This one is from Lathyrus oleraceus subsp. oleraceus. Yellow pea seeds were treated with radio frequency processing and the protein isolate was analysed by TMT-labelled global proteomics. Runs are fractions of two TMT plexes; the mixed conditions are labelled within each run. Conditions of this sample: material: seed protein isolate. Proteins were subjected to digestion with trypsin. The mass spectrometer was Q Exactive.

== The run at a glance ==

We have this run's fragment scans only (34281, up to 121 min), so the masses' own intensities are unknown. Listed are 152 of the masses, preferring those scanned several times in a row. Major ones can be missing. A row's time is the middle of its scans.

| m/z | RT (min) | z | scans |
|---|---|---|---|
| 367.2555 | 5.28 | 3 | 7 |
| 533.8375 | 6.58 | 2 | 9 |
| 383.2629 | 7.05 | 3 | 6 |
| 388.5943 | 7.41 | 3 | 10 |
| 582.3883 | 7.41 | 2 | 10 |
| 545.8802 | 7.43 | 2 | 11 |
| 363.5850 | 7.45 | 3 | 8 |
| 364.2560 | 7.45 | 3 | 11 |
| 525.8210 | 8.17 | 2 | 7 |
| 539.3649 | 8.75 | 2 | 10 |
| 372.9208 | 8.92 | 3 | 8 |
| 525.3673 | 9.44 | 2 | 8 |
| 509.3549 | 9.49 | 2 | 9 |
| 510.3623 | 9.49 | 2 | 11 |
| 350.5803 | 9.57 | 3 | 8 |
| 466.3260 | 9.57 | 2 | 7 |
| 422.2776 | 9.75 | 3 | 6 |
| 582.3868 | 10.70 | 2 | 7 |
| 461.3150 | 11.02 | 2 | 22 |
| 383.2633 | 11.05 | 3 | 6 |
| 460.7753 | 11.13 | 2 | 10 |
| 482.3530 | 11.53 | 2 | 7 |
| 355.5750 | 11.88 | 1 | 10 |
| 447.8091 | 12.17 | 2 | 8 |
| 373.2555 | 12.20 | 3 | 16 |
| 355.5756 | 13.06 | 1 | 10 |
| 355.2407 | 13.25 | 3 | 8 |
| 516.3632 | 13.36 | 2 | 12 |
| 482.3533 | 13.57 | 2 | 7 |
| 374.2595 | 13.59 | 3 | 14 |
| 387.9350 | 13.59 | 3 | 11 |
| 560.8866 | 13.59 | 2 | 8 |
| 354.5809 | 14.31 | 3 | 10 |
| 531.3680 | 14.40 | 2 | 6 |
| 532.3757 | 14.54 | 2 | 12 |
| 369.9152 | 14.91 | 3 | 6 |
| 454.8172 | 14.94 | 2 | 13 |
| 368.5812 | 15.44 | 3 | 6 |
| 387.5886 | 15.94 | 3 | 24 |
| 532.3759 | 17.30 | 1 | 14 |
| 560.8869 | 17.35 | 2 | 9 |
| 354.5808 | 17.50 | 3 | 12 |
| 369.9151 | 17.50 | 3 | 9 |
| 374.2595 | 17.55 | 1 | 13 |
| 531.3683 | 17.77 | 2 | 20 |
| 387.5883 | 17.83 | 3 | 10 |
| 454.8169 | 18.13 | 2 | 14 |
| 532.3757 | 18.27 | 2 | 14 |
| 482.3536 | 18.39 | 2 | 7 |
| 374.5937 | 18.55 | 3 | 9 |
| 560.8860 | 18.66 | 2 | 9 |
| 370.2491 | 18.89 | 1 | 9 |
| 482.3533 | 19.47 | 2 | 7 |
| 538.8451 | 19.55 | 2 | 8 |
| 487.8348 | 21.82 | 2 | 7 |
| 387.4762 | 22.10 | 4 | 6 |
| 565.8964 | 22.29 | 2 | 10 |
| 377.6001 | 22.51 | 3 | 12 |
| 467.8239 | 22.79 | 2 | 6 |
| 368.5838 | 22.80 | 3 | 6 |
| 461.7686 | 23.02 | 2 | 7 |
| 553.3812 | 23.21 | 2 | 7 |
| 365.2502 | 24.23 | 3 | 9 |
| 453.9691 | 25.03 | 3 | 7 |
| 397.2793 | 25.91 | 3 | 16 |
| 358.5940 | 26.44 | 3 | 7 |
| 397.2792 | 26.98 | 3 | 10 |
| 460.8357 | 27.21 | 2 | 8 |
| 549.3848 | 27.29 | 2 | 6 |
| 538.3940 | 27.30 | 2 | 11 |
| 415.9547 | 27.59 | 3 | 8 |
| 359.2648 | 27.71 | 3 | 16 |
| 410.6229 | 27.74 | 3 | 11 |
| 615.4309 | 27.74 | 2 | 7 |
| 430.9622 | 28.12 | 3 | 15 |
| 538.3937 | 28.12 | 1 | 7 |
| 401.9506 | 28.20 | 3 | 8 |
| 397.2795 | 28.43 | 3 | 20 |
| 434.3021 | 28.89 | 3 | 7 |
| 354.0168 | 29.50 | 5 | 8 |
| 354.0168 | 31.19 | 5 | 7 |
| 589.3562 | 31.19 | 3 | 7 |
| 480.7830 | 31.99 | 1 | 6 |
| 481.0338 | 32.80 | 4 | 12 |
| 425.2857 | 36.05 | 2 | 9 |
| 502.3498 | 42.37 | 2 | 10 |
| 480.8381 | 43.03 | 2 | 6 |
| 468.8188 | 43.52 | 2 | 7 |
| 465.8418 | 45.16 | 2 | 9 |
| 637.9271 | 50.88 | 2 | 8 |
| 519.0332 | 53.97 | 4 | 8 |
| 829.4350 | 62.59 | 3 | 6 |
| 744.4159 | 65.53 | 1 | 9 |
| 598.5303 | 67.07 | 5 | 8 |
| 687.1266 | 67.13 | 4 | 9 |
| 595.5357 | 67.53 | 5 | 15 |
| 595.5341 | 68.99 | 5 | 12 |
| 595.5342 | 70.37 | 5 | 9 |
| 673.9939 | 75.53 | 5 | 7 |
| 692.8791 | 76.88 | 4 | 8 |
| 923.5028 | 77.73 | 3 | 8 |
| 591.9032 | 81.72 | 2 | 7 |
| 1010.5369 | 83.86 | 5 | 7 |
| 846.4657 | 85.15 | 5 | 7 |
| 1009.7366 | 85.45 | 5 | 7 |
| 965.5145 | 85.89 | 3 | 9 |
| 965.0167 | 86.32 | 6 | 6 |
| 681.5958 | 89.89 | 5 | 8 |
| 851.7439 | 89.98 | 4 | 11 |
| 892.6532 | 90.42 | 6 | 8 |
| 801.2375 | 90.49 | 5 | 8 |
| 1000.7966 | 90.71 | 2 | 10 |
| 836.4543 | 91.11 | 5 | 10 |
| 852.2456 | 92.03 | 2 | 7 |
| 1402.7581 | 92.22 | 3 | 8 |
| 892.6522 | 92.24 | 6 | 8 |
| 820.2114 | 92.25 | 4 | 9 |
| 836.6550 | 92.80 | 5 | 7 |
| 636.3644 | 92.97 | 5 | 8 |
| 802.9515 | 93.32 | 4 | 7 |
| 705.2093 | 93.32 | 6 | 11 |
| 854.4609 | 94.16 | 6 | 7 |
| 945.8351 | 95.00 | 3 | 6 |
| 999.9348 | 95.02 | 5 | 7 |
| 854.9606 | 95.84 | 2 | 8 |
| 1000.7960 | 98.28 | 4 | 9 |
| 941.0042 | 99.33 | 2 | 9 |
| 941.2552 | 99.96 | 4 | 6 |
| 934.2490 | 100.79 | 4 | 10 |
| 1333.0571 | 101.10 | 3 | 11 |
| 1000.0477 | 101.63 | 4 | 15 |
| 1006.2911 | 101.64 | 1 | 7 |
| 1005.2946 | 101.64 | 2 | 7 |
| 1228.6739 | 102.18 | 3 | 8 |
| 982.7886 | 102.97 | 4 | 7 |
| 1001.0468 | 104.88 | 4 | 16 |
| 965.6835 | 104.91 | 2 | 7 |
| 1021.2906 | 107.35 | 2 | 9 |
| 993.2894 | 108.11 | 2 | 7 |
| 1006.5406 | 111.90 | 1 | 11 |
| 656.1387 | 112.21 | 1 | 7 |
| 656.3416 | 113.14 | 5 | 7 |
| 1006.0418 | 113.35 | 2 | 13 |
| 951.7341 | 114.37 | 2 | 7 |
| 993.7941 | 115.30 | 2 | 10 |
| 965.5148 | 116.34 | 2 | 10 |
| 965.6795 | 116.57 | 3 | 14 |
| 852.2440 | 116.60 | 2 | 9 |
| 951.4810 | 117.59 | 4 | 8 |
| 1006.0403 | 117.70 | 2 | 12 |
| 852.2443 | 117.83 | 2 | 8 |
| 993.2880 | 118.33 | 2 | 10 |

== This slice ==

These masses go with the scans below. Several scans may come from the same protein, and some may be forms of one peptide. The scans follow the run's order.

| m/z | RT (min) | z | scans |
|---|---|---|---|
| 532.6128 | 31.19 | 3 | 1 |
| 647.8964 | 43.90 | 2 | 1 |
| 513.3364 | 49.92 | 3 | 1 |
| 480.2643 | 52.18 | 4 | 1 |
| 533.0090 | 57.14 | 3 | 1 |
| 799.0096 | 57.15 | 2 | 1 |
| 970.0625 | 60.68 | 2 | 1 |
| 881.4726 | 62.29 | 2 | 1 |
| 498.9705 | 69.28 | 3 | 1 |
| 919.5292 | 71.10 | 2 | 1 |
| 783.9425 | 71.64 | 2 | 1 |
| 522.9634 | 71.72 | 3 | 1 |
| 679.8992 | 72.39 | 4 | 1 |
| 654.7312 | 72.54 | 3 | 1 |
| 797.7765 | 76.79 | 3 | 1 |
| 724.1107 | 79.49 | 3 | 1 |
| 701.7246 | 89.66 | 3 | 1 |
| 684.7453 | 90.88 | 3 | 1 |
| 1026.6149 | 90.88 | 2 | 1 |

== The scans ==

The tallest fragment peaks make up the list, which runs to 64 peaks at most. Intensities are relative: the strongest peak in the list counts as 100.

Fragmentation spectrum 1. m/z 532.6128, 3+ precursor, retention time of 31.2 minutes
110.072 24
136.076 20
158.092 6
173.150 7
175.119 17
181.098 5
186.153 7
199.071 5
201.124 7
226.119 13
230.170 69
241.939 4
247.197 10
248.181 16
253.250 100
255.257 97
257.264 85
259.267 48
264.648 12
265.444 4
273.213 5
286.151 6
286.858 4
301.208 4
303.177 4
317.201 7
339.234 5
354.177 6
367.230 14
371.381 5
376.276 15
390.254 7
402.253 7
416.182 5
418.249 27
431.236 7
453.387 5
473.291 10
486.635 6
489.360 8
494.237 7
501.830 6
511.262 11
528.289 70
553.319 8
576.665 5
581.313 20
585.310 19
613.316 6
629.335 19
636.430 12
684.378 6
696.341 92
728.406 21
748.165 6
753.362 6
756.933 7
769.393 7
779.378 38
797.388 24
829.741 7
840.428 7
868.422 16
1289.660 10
Putative peptide: [+229.1629]-STYDTAVTPQQR
How sure: very high, 99%
Could also be: none close
Source protein: Oleosin (KIW84_035287, A0A9D4Y0S6)
Explained peaks:
mz,ion
696.341,b4
528.289,y4
230.170,whole tag
779.378,b5-H2O
418.249,b2
797.388,b5
728.406,y6
581.313,b3
136.076,imm Y
629.335,y5
175.119,y1
868.422,b6
264.648,y4 2+
511.262,y4-NH3
553.319,a3
431.236,y3
840.428,a6
317.201,b1
390.254,a2
769.393,a5
158.092,y1-NH3
354.177,int. PQQ
286.151,y2-NH3
303.177,y2

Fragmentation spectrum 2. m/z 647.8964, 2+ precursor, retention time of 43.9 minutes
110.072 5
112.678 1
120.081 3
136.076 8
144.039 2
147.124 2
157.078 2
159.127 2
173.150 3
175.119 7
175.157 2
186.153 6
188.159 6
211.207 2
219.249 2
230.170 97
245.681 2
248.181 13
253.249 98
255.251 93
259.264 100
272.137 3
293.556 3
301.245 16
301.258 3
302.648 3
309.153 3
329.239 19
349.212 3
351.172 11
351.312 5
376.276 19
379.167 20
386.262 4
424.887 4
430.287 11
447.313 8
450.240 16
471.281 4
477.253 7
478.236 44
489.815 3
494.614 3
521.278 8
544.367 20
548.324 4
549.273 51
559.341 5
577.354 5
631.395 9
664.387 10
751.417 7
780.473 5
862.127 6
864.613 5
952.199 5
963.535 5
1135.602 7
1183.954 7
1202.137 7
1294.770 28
Putative peptide: [+229.1629]-VTFSSPAK[+229.1629]
How sure: very high, 99%
Could also be: none close
Source protein: Alpha-L-fucosidase 2 (KIW84_065838, A0A9D4WHX2)
Explained peaks:
mz,ion
230.170,whole tag
1294.770,parent
544.367,y3
329.239,b1
376.276,y1
301.245,a1
430.287,b2
664.387,b4
631.395,y4
447.313,y2
751.417,b5
577.354,b3
559.341,b3-H2O
120.081,imm F

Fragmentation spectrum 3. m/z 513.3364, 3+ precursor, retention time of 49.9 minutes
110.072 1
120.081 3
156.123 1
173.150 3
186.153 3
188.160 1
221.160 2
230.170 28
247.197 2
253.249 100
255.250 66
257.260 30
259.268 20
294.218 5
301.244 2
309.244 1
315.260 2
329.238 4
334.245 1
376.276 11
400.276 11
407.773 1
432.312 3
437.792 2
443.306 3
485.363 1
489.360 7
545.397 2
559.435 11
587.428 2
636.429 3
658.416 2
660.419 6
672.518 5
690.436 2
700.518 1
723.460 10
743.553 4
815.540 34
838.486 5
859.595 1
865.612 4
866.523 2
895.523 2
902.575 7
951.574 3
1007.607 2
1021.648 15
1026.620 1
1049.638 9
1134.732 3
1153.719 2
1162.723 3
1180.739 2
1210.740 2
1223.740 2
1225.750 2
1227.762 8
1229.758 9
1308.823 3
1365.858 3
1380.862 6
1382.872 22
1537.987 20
Putative peptide: [+229.1629]-K[+229.1629]IDSFLK[+229.1629]
How sure: very high, 98%
Could also be: none close
Source protein: Eukaryotic translation initiation factor 3 subunit M (KIW84_011694, A0A9D5BFP1)
Explained peaks:
mz,ion
815.540,b3
230.170,whole tag
1537.987,parent
1021.648,a5
376.276,y1
559.435,a1
723.460,y4
1049.638,b5
489.360,y2
902.575,b4
294.218,b1 2+
672.518,a2
838.486,y5
636.429,y3
1162.723,b6
120.081,imm F
951.574,y6
1134.732,a6
587.428,b1
700.518,b2

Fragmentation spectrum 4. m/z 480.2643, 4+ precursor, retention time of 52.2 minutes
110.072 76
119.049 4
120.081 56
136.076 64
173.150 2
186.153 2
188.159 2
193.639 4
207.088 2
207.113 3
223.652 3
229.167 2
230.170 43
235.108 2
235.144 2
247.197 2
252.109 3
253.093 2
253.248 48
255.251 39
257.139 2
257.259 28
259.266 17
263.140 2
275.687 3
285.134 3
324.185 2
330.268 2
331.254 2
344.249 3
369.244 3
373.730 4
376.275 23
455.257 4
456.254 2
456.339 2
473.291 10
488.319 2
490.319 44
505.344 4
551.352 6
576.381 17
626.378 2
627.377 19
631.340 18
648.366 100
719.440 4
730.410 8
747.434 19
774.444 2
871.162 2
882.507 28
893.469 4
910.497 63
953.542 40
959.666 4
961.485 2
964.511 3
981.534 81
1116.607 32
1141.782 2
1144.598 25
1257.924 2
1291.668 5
Putative peptide: [+229.1629]-RFDVYAYFHNK[+229.1629]
How sure: very high, 99%
Could also be: none close
Source protein: Leucine-rich repeat-containing N-terminal plant-type domain-containing protein (KIW84_032388, A0A9D5AYM3)
Explained peaks:
mz,ion
648.366,b3
981.534,b6
110.072,imm H
136.076,imm Y
910.497,b5
120.081,imm F
490.319,y2
230.170,whole tag
953.542,a6
1116.607,a7
882.507,a5
1144.598,b7
376.275,y1
747.434,b4
627.377,y3
631.340,b3-NH3
473.291,y2-NH3
730.410,b4-NH3
1291.668,b8
505.344,a2
719.440,a4
893.469,b5-NH3
193.639,b1 2+
285.134,int. FH
252.109,int. HN
964.511,b6-NH3
207.113,int. YA-CO
774.444,y4
235.108,int. YA
257.139,int. FH-CO
263.140,int. VY
235.144,int. VY-CO

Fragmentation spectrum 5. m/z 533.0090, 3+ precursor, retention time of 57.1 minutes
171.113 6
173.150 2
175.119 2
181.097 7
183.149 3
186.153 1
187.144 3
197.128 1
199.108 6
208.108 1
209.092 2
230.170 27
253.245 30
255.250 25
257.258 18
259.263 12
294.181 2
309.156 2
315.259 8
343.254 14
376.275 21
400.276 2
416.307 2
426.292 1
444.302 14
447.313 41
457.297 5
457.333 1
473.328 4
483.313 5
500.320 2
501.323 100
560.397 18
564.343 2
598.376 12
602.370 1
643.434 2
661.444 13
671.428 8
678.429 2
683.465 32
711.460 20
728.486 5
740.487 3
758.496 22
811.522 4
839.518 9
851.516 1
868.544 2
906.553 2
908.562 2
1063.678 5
Putative peptide: [+229.1629]-LTGPIQPTIAK[+229.1629]
How sure: very high, 99%
Could also be: none close
Source protein: Leucine-rich repeat-containing N-terminal plant-type domain-containing protein (KIW84_032388, A0A9D5AYM3)
Explained peaks:
mz,ion
501.323,b3
447.313,y2
683.465,a5
230.170,whole tag
758.496,y5
376.275,y1
711.460,b5
560.397,y3
444.302,b2
343.254,b1
661.444,y4
598.376,b4
839.518,b6
315.259,a1
181.097,int. PT-H2O
171.113,int. PT-CO
199.108,int. PT
483.313,b3-H2O
473.328,a3
811.522,a6
740.487,y5-H2O
500.320,y7 2+
868.544,y6-H2O
416.307,a2
643.434,y4-H2O
426.292,b2-H2O

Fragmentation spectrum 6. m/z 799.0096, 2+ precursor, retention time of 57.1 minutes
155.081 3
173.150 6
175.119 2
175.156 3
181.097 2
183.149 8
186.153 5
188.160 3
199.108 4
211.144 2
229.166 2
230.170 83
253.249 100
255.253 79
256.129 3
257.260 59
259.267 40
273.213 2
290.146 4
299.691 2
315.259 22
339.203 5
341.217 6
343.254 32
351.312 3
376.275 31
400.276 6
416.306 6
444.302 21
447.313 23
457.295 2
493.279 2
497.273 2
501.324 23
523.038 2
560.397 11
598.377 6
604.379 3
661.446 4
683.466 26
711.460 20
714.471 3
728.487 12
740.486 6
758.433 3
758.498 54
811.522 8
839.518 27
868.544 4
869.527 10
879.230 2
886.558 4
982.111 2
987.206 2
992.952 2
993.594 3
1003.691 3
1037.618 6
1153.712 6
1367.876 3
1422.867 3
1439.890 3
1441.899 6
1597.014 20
Same neutral mass as scan 5, at another charge and at about the same time. Shared peaks include scan 5's b4, b5, b6, y1, y2, y3, y4 and y5.
Putative peptide: [+229.1629]-LTGPIQPTIAK[+229.1629]
How sure: very high, 99%
Could also be: none close
Source protein: Leucine-rich repeat-containing N-terminal plant-type domain-containing protein (KIW84_032388, A0A9D5AYM3)
Explained peaks:
mz,ion
230.170,whole tag
758.498,y5
343.254,b1
376.275,y1
839.518,b6
683.466,a5
501.324,b3
447.313,y2
315.259,a1
444.302,b2
711.460,b5
1597.014,parent
560.397,y3
869.527,y6-NH3
811.522,a6
416.306,a2
740.486,y5-H2O
1153.712,y9
598.377,b4
1037.618,b8
339.203,int. PIQ
886.558,y6
661.446,y4
868.544,y6-H2O
256.129,int. TGP

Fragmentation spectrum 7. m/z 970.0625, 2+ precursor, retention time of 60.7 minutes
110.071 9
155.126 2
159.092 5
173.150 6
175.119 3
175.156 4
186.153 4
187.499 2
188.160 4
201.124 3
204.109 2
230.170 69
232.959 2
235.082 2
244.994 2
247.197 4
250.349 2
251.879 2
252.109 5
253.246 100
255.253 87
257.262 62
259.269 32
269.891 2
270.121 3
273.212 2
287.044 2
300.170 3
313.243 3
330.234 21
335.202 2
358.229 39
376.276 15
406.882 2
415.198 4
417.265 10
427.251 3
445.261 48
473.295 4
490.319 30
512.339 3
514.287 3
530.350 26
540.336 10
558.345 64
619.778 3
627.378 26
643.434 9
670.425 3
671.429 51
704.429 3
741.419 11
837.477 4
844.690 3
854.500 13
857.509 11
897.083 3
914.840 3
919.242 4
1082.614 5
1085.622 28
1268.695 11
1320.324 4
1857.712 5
Putative peptide: [+229.1629]-QSLIWLDLNHNK[+229.1629]
How sure: very high, 99%
Could also be: none close
Source protein: Leucine-rich repeat-containing N-terminal plant-type domain-containing protein (KIW84_032388, A0A9D5AYM3)
Explained peaks:
mz,ion
230.170,whole tag
558.345,b3
671.429,b4
445.261,b2
358.229,b1
490.319,y2
1085.622,b7
627.378,y3
530.350,a3
330.234,a1
376.276,y1
854.500,y5
1268.695,y8
741.419,y4
857.509,b5
540.336,b3-H2O
417.265,a2
110.071,imm H
643.434,a4
159.092,imm W
1082.614,y7
252.109,int. NH
415.198,int. WLD
473.295,y2-NH3
837.477,y5-NH3
300.170,int. IW
201.124,int. SL
427.251,b2-H2O

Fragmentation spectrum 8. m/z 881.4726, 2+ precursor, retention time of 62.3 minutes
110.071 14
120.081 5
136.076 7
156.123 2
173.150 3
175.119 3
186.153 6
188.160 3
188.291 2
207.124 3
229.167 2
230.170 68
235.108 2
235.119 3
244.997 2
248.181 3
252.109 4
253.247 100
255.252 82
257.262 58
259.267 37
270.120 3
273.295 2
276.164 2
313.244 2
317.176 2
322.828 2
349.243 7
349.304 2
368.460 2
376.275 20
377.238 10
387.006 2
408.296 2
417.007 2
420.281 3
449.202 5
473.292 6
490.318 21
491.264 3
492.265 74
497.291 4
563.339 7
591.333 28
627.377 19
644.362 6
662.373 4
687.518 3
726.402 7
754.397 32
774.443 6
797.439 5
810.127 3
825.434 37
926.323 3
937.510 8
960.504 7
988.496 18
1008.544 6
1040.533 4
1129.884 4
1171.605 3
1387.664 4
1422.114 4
Relative to scan 4, this peptide measures about 156.10 Da lighter. The peaks in common include that scan's y1, y2, y3 and y4. Shifted by that mass: that scan's b3 to 492.265 (b2 here), b4 to 591.333 (b3 here), b5 to 754.397 (b4 here), b6 to 825.434 (b5 here), b7 to 988.496 (b6 here).
Putative peptide: [+229.1629]-FDVYAYFHNK[+229.1629]
How sure: very high, 99%
Could also be: none close
Source protein: Leucine-rich repeat-containing N-terminal plant-type domain-containing protein (KIW84_032388, A0A9D5AYM3)
Explained peaks:
mz,ion
492.265,b2
230.170,whole tag
825.434,b5
754.397,b4
591.333,b3
490.318,y2
376.275,y1
627.377,y3
988.496,b6
110.071,imm H
377.238,b1
937.510,y5
960.504,a6
563.339,a3
726.402,a4
136.076,imm Y
349.243,a1
774.443,y4
1008.544,y6
473.292,y2-NH3
449.202,int. DVYA
797.439,a5
120.081,imm F
252.109,int. HN
1171.605,y7
235.108,int. YA

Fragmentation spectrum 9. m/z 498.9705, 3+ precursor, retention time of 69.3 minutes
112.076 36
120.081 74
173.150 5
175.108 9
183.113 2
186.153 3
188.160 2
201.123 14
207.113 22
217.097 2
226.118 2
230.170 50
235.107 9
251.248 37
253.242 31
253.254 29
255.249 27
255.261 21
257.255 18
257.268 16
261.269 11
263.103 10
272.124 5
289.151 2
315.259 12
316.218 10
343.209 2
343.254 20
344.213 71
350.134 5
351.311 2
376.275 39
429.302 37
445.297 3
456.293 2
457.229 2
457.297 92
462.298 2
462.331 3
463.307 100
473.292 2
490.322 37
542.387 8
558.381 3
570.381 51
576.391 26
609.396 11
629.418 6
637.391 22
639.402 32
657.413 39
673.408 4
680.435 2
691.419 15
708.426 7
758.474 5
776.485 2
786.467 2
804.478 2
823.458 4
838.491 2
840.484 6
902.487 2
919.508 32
Putative peptide: [+229.1629]-NLLSFDLSK[+229.1629]
How sure: very high, 99%
Could also be: none close
Source protein: Leucine-rich repeat-containing N-terminal plant-type domain-containing protein (KIW84_032388, A0A9D5AYM3)
Explained peaks:
mz,ion
463.307,y2
457.297,b2
120.081,imm F
344.213,b1
570.381,b3
230.170,whole tag
376.275,y1
657.413,b4
429.302,a2
919.508,b6
639.402,b4-H2O
576.391,y3
207.113,int. SF-CO
691.419,y4
201.123,int. LS
263.103,int. FD
316.218,a1
235.107,int. SF
542.387,a3
629.418,a4
350.134,int. SFD
673.408,y4-H2O
445.297,y2-H2O
558.381,y3-H2O
786.467,b5-H2O
902.487,b6-NH3
776.485,a5
217.097,int. SF-H2O
804.478,b5
183.113,int. LS-H2O
838.491,y5

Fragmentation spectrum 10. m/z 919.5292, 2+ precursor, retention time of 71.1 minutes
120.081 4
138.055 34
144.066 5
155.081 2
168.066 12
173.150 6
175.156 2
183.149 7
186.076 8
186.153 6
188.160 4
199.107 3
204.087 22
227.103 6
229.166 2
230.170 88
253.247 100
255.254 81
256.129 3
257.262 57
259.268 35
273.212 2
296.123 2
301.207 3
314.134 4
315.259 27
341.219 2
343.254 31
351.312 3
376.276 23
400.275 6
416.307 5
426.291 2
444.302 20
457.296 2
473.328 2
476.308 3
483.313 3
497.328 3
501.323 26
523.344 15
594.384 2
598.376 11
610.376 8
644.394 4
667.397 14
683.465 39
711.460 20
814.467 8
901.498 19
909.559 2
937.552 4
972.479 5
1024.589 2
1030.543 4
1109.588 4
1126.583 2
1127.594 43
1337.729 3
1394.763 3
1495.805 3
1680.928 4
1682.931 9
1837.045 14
Putative peptide: [+229.1629]-LTGPIPESFGSFK[+229.1629]
How sure: very high, 99%
Could also be: none close
Source protein: Leucine-rich repeat-containing N-terminal plant-type domain-containing protein (KIW84_032388, A0A9D5AYM3)
Explained peaks:
mz,ion
230.170,whole tag
1127.594,y8
683.465,a5
343.254,b1
315.259,a1
501.323,b3
376.276,y1
711.460,b5
444.302,b2
901.498,y6
523.344,y2
667.397,y4
598.376,b4
814.467,y5
610.376,y3
416.307,a2
1109.588,y8-H2O
120.081,imm F
937.552,b7
1030.543,y7
314.134,int. PES
1337.729,y10
1394.763,y11
1495.805,y12
483.313,b3-H2O
256.129,int. TGP
473.328,a3
296.123,int. PES-H2O
1024.589,b8
909.559,a7
426.291,b2-H2O

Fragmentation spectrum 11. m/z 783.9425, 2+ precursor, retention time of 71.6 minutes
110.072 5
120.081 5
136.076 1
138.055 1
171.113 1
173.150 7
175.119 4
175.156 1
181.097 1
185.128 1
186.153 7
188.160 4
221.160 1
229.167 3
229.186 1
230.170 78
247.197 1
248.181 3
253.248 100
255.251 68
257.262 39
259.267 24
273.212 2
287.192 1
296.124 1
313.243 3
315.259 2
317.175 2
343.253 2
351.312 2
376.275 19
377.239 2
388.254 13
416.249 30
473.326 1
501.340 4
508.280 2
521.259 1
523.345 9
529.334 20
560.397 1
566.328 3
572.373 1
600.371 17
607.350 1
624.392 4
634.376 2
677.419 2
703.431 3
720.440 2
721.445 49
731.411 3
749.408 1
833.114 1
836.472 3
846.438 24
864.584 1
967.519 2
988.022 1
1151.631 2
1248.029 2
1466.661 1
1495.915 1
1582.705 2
Putative peptide: [+229.1629]-WLAMDPTFK[+229.1629]
How sure: very high, 99%
Could also be: none close
Source protein: Importin subunit beta-1 (KIW84_070679, A0A9D4ZUS0)
Explained peaks:
mz,ion
230.170,whole tag
721.445,y4
416.249,b1
846.438,b5
529.334,b2
376.275,y1
600.371,b3
388.254,a1
523.345,y2
120.081,imm F
501.340,a2
624.392,y3
703.431,y4-H2O
731.411,b4
836.472,y5
1151.631,y8
967.519,y6
572.373,a3

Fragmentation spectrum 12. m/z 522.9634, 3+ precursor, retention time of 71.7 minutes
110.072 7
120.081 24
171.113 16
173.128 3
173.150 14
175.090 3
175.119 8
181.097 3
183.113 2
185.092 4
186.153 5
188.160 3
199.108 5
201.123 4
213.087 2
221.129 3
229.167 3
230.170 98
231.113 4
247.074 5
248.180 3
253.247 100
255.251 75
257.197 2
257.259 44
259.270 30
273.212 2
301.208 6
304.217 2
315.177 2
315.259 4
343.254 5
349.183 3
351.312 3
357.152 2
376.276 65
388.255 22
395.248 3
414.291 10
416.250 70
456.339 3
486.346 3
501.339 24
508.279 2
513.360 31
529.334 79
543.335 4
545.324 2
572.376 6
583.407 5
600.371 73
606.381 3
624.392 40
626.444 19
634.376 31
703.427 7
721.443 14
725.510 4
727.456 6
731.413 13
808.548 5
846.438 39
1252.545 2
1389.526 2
Same neutral mass as scan 11, at another charge and at about the same time. Recurring here: scan 11's b1, b2, b3, b4, b5, y1, y3 and y4.
Putative peptide: [+229.1629]-WLAMDPTFK[+229.1629]
How sure: very high, 99%
Could also be: none close
Source protein: Importin subunit beta-1 (KIW84_070679, A0A9D4ZUS0)
Explained peaks:
mz,ion
230.170,whole tag
529.334,b2
600.371,b3
416.250,b1
376.276,y1
624.392,y3
846.438,b5
501.339,a2
120.081,imm F
388.255,a1
171.113,int. PT-CO
721.443,y4
731.413,b4
703.427,y4-H2O
572.376,a3
247.074,int. MD
199.108,int. PT
185.092,int. DP-CO
606.381,y3-H2O
181.097,int. PT-H2O
213.087,int. DP

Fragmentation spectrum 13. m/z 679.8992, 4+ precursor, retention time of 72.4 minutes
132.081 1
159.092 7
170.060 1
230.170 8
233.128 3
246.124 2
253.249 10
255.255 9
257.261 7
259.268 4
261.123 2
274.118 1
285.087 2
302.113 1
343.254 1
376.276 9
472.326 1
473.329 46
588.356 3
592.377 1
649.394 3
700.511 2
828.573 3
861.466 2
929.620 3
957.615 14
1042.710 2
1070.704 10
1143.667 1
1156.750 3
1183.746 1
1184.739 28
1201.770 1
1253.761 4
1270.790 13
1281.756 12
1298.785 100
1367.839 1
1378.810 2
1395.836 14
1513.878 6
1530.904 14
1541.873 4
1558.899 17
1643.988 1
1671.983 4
Putative peptide: [+229.1629]-IK[+229.1629]QELNNPYLLASWDPK[+229.1629]
How sure: very high, 99%
Could also be: none close
Source protein: Leucine-rich repeat-containing N-terminal plant-type domain-containing protein (KIW84_032388, A0A9D5AYM3)
Explained peaks:
mz,ion
1298.785,b7
473.329,y2
1184.739,b6
1558.899,b9
1395.836,b8
957.615,b4
1530.904,a9
1270.790,a7
1281.756,b7-NH3
1070.704,b5
376.276,y1
230.170,whole tag
159.092,imm W
1671.983,b10
1541.873,b9-NH3
588.356,y3
233.128,int. PY-CO
1156.750,a6
828.573,b3
929.620,a4
700.511,b2
1378.810,b8-NH3
261.123,int. PY
861.466,y5
246.124,int. SW-CO
1367.839,a8
274.118,int. SW
302.113,int. WD
343.254,b1
1643.988,a10

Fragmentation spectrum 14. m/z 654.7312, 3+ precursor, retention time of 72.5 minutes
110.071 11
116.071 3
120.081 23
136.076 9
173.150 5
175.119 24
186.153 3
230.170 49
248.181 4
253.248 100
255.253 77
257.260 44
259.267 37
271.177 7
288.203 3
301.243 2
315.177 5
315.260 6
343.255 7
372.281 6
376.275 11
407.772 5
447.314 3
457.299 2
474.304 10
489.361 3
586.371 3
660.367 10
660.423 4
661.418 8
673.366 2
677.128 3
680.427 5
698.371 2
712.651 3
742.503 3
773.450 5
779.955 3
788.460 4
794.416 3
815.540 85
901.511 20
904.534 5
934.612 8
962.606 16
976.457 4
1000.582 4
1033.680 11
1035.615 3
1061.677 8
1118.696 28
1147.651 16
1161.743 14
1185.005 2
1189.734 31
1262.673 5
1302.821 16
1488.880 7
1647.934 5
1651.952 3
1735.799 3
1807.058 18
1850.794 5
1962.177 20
Putative peptide: [+229.1629]-LK[+229.1629]DFVGAIGESVIR
How sure: very high, 99%
Could also be: none close
Source protein: Metalloenzyme domain-containing protein (KIW84_035810, A0A9D4Y4R1)
Explained peaks:
mz,ion
815.540,b3
230.170,whole tag
1189.734,b7
1118.696,b6
175.119,y1
120.081,imm F
901.511,y9
1962.177,parent
1147.651,y11
962.606,b4
1302.821,b8
1161.743,a7
1033.680,a5
474.304,y4
660.367,y6
1061.677,b5
934.612,a4
1488.880,b10
343.255,b1
271.177,y2-NH3
315.260,a1
773.450,y7
1262.673,y12
680.427,b9 2+
1000.582,y10
788.460,b11 2+
779.955,b11-NH3 2+
288.203,y2
586.371,b7-H2O 2+

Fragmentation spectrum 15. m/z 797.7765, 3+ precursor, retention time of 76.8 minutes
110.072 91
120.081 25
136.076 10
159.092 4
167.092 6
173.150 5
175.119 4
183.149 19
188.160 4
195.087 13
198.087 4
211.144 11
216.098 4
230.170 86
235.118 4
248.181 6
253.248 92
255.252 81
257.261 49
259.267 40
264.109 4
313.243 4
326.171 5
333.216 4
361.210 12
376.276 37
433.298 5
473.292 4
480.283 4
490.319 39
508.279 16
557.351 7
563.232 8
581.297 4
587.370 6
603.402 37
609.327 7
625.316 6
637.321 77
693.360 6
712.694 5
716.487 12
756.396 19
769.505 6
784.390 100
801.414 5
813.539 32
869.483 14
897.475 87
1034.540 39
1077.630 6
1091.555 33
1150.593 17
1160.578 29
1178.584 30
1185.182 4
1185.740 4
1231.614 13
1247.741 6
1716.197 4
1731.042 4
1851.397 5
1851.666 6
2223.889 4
Putative peptide: [+229.1629]-MFEFLHGSALDTPIINK[+229.1629]
How sure: very high, 99%
Could also be: none close
Source protein: Importin subunit beta-1 (KIW84_070679, A0A9D4ZUS0)
Explained peaks:
mz,ion
784.390,b4
110.072,imm H
897.475,b5
230.170,whole tag
637.321,b3
490.319,y2
1034.540,b6
603.402,y3
376.276,y1
1091.555,b7
813.539,y5
1178.584,b8
1160.578,b8-H2O
120.081,imm F
183.149,int. PI-CO
756.396,a4
1150.593,a8
508.279,b2
869.483,y14-NH3 2+
1231.614,b9-H2O
195.087,int. HG
716.487,y4
361.210,b1
211.144,int. PI
609.327,a3
625.316,b9 2+
167.092,int. HG-CO
333.216,a1
480.283,a2
473.292,y2-NH3
216.098,int. GSA
198.087,int. GSA-H2O

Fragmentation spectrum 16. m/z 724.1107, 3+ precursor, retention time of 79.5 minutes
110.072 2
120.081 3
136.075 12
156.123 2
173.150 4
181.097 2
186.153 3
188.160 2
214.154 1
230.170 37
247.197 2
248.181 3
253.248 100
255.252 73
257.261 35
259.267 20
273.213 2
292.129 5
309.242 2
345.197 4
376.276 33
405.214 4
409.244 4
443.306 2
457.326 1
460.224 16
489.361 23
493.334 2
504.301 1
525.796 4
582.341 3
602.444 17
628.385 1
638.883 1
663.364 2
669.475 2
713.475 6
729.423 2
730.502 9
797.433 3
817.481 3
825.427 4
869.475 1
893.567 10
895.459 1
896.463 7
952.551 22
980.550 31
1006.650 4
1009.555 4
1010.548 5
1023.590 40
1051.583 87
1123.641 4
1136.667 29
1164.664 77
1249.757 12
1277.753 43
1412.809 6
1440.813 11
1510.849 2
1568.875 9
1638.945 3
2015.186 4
Putative peptide: [+229.1629]-DDK[+229.1629]YALLYQLLK[+229.1629]
How sure: very high, 99%
Could also be: none close
Source protein: Eukaryotic translation initiation factor 3 subunit M (KIW84_011694, A0A9D5BFP1)
Explained peaks:
mz,ion
1051.583,b5
1164.664,b6
1277.753,b7
1023.590,a5
230.170,whole tag
376.276,y1
980.550,b4
1136.667,a6
489.361,y2
952.551,a4
602.444,y3
460.224,b2
1249.757,a7
136.075,imm Y
1440.813,b8
893.567,y5
1568.875,b9
730.502,y4
713.475,y4-NH3
292.129,int. YQ
345.197,b1
405.214,int. LYQ
1006.650,y6
409.244,b3 2+
817.481,b3

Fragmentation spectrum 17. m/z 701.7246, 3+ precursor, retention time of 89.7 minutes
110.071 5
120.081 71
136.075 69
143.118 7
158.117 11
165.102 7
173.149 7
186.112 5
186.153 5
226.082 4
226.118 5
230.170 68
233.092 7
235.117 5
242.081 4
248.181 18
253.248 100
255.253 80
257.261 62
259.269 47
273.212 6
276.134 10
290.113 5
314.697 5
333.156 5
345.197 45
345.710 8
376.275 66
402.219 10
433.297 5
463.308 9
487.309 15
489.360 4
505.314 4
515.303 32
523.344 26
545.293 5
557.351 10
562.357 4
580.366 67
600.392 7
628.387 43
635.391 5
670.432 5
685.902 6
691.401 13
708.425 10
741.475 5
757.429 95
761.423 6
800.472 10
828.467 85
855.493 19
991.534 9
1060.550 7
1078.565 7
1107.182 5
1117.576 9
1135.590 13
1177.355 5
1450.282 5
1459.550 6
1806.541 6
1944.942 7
Putative peptide: [+229.1629]-N[+0.9840]GILEAYSGIFQGFK[+229.1629]
How sure: very high, 99%
Could also be: none close
Source protein: Importin subunit beta-1 (KIW84_070679, A0A9D4ZUS0)
Explained peaks:
mz,ion
757.429,b5
828.467,b6
120.081,imm F
136.075,imm Y
230.170,whole tag
580.366,y3
376.275,y1
345.197,b1
628.387,b4
515.303,b3
523.344,y2
855.493,y5
487.309,a3
691.401,y4-NH3
1135.590,b9
708.425,y4
800.472,a6
402.219,b2
276.134,int. FQ
991.534,b7
1117.576,b9-H2O
1078.565,b8
600.392,a4
1060.550,b8-H2O
333.156,int. FQG
562.357,y3-H2O

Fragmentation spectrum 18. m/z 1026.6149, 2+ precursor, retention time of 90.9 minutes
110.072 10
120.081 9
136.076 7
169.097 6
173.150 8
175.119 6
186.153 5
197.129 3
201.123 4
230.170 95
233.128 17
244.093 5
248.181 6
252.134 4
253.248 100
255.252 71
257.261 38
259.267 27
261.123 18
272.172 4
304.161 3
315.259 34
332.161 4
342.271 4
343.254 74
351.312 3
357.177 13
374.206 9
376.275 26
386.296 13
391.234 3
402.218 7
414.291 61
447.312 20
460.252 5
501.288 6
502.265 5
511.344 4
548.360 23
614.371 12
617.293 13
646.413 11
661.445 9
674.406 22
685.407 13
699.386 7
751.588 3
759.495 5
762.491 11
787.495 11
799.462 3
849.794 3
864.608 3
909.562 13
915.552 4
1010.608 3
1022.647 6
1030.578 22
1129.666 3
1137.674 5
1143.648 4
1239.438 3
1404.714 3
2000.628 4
Putative peptide: [+229.1629]-LAPYIQDIFTITAK[+229.1629]
How sure: very high, 99%
Could also be: none close
Source protein: Importin subunit beta-1 (KIW84_070679, A0A9D4ZUS0)
Explained peaks:
mz,ion
230.170,whole tag
343.254,b1
414.291,b2
315.259,a1
376.275,y1
548.360,y3
674.406,b4
1030.578,b7
447.312,y2
617.293,int. PYIQD
909.562,y6
386.296,a2
357.177,int. IQD
787.495,b5
762.491,y5
646.413,a4
374.206,int. PYI
661.445,y4
120.081,imm F
136.076,imm Y
1022.647,y7
1137.674,y8
502.265,int. PYIQ
759.495,a5
511.344,b3
332.161,int. APY
915.552,b6

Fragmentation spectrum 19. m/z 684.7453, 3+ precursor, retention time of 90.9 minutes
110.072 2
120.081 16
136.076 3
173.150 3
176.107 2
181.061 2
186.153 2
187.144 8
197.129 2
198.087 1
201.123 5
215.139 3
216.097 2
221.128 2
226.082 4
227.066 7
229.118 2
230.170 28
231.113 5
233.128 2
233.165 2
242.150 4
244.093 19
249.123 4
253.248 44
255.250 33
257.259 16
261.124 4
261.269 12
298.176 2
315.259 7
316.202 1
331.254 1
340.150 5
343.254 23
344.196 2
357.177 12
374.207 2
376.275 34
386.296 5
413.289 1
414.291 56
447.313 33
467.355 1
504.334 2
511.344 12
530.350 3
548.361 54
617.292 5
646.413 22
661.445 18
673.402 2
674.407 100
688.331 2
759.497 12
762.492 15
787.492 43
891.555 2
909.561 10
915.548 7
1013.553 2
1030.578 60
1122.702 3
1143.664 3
The same neutral mass as scan 18, in a different charge state and at about the same time. The peaks in common include that scan's b6, b7, y1, y2, y3, y4, y5 and y6.
Putative peptide: [+229.1629]-LAPYIQDIFTITAK[+229.1629]
How sure: very high, 99%
Could also be: none close
Source protein: Importin subunit beta-1 (KIW84_070679, A0A9D4ZUS0)
Explained peaks:
mz,ion
674.407,b4
1030.578,b7
414.291,b2
548.361,y3
787.492,b5
376.275,y1
447.313,y2
230.170,whole tag
343.254,b1
646.413,a4
244.093,int. QD
661.445,y4
120.081,imm F
762.492,y5
511.344,b3
759.497,a5
357.177,int. IQD
909.561,y6
187.144,int. TI-CO
915.548,b6
315.259,a1
386.296,a2
617.292,int. PYIQD
231.113,int. FT-H2O
201.123,int. DI-CO
249.123,int. FT
261.124,int. PY
242.150,int. IQ
1143.664,b8
215.139,int. TI
136.076,imm Y
530.350,y3-H2O
891.555,y6-H2O
374.207,int. PYI
233.128,int. PY-CO
221.128,int. FT-CO
216.097,int. QD-CO
229.118,int. DI
197.129,int. TI-H2O
1013.553,b7-NH3

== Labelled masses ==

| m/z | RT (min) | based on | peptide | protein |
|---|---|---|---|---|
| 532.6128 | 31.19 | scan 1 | [+229.1629]-STYDTAVTPQQR | Oleosin (A0A9D4Y0S6) |
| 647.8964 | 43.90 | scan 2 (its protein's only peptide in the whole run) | [+229.1629]-VTFSSPAK[+229.1629] | Alpha-L-fucosidase 2 (A0A9D4WHX2) (rests on one peptide) |
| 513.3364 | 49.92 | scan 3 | [+229.1629]-K[+229.1629]IDSFLK[+229.1629] | Eukaryotic translation initiation factor 3 subunit M (A0A9D5BFP1) |
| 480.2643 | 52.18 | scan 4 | [+229.1629]-RFDVYAYFHNK[+229.1629] | Leucine-rich repeat-containing N-terminal plant-type domain-containing protein (A0A9D5AYM3) |
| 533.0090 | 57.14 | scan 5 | [+229.1629]-LTGPIQPTIAK[+229.1629] | Leucine-rich repeat-containing N-terminal plant-type domain-containing protein (A0A9D5AYM3) |
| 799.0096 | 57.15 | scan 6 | [+229.1629]-LTGPIQPTIAK[+229.1629] | Leucine-rich repeat-containing N-terminal plant-type domain-containing protein (A0A9D5AYM3) |
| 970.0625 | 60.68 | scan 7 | [+229.1629]-QSLIWLDLNHNK[+229.1629] | Leucine-rich repeat-containing N-terminal plant-type domain-containing protein (A0A9D5AYM3) |
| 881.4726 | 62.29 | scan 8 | [+229.1629]-FDVYAYFHNK[+229.1629] | Leucine-rich repeat-containing N-terminal plant-type domain-containing protein (A0A9D5AYM3) |
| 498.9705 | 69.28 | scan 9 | [+229.1629]-NLLSFDLSK[+229.1629] | Leucine-rich repeat-containing N-terminal plant-type domain-containing protein (A0A9D5AYM3) |
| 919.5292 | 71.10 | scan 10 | [+229.1629]-LTGPIPESFGSFK[+229.1629] | Leucine-rich repeat-containing N-terminal plant-type domain-containing protein (A0A9D5AYM3) |
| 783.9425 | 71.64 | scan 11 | [+229.1629]-WLAMDPTFK[+229.1629] | Importin subunit beta-1 (A0A9D4ZUS0) |
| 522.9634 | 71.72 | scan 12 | [+229.1629]-WLAMDPTFK[+229.1629] | Importin subunit beta-1 (A0A9D4ZUS0) |
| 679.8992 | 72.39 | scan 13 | [+229.1629]-IK[+229.1629]QELNNPYLLASWDPK[+229.1629] | Leucine-rich repeat-containing N-terminal plant-type domain-containing protein (A0A9D5AYM3) |
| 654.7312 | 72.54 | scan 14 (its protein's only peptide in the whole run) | [+229.1629]-LK[+229.1629]DFVGAIGESVIR | Metalloenzyme domain-containing protein (A0A9D4Y4R1) (rests on one peptide) |
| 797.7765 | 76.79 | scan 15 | [+229.1629]-MFEFLHGSALDTPIINK[+229.1629] | Importin subunit beta-1 (A0A9D4ZUS0) |
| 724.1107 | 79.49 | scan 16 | [+229.1629]-DDK[+229.1629]YALLYQLLK[+229.1629] | Eukaryotic translation initiation factor 3 subunit M (A0A9D5BFP1) |
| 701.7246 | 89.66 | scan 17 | [+229.1629]-N[+0.9840]GILEAYSGIFQGFK[+229.1629] | Importin subunit beta-1 (A0A9D4ZUS0) |
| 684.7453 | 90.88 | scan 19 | [+229.1629]-LAPYIQDIFTITAK[+229.1629] | Importin subunit beta-1 (A0A9D4ZUS0) |
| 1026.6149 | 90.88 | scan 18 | [+229.1629]-LAPYIQDIFTITAK[+229.1629] | Importin subunit beta-1 (A0A9D4ZUS0) |

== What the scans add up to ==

- Scans 3 and 16: 2 peptides of Eukaryotic translation initiation factor 3 subunit M (KIW84_011694, A0A9D5BFP1). These scans cover residues 161-167 and 253-264 of its 410 residues.
- Scans 4, 5, 6, 7, 8, 9, 10 and 13: 7 peptides of Leucine-rich repeat-containing N-terminal plant-type domain-containing protein (KIW84_032388, A0A9D5AYM3). These scans cover residues 60-76, 133-143, 205-217, 275-283, 289-300 and 338-348 of its 360 residues.
- Scans 11, 12, 15, 17, 18 and 19: 4 peptides of Importin subunit beta-1 (KIW84_070679, A0A9D4ZUS0). These scans cover residues 82-90, 254-267, 437-453 and 763-777 of its 873 residues.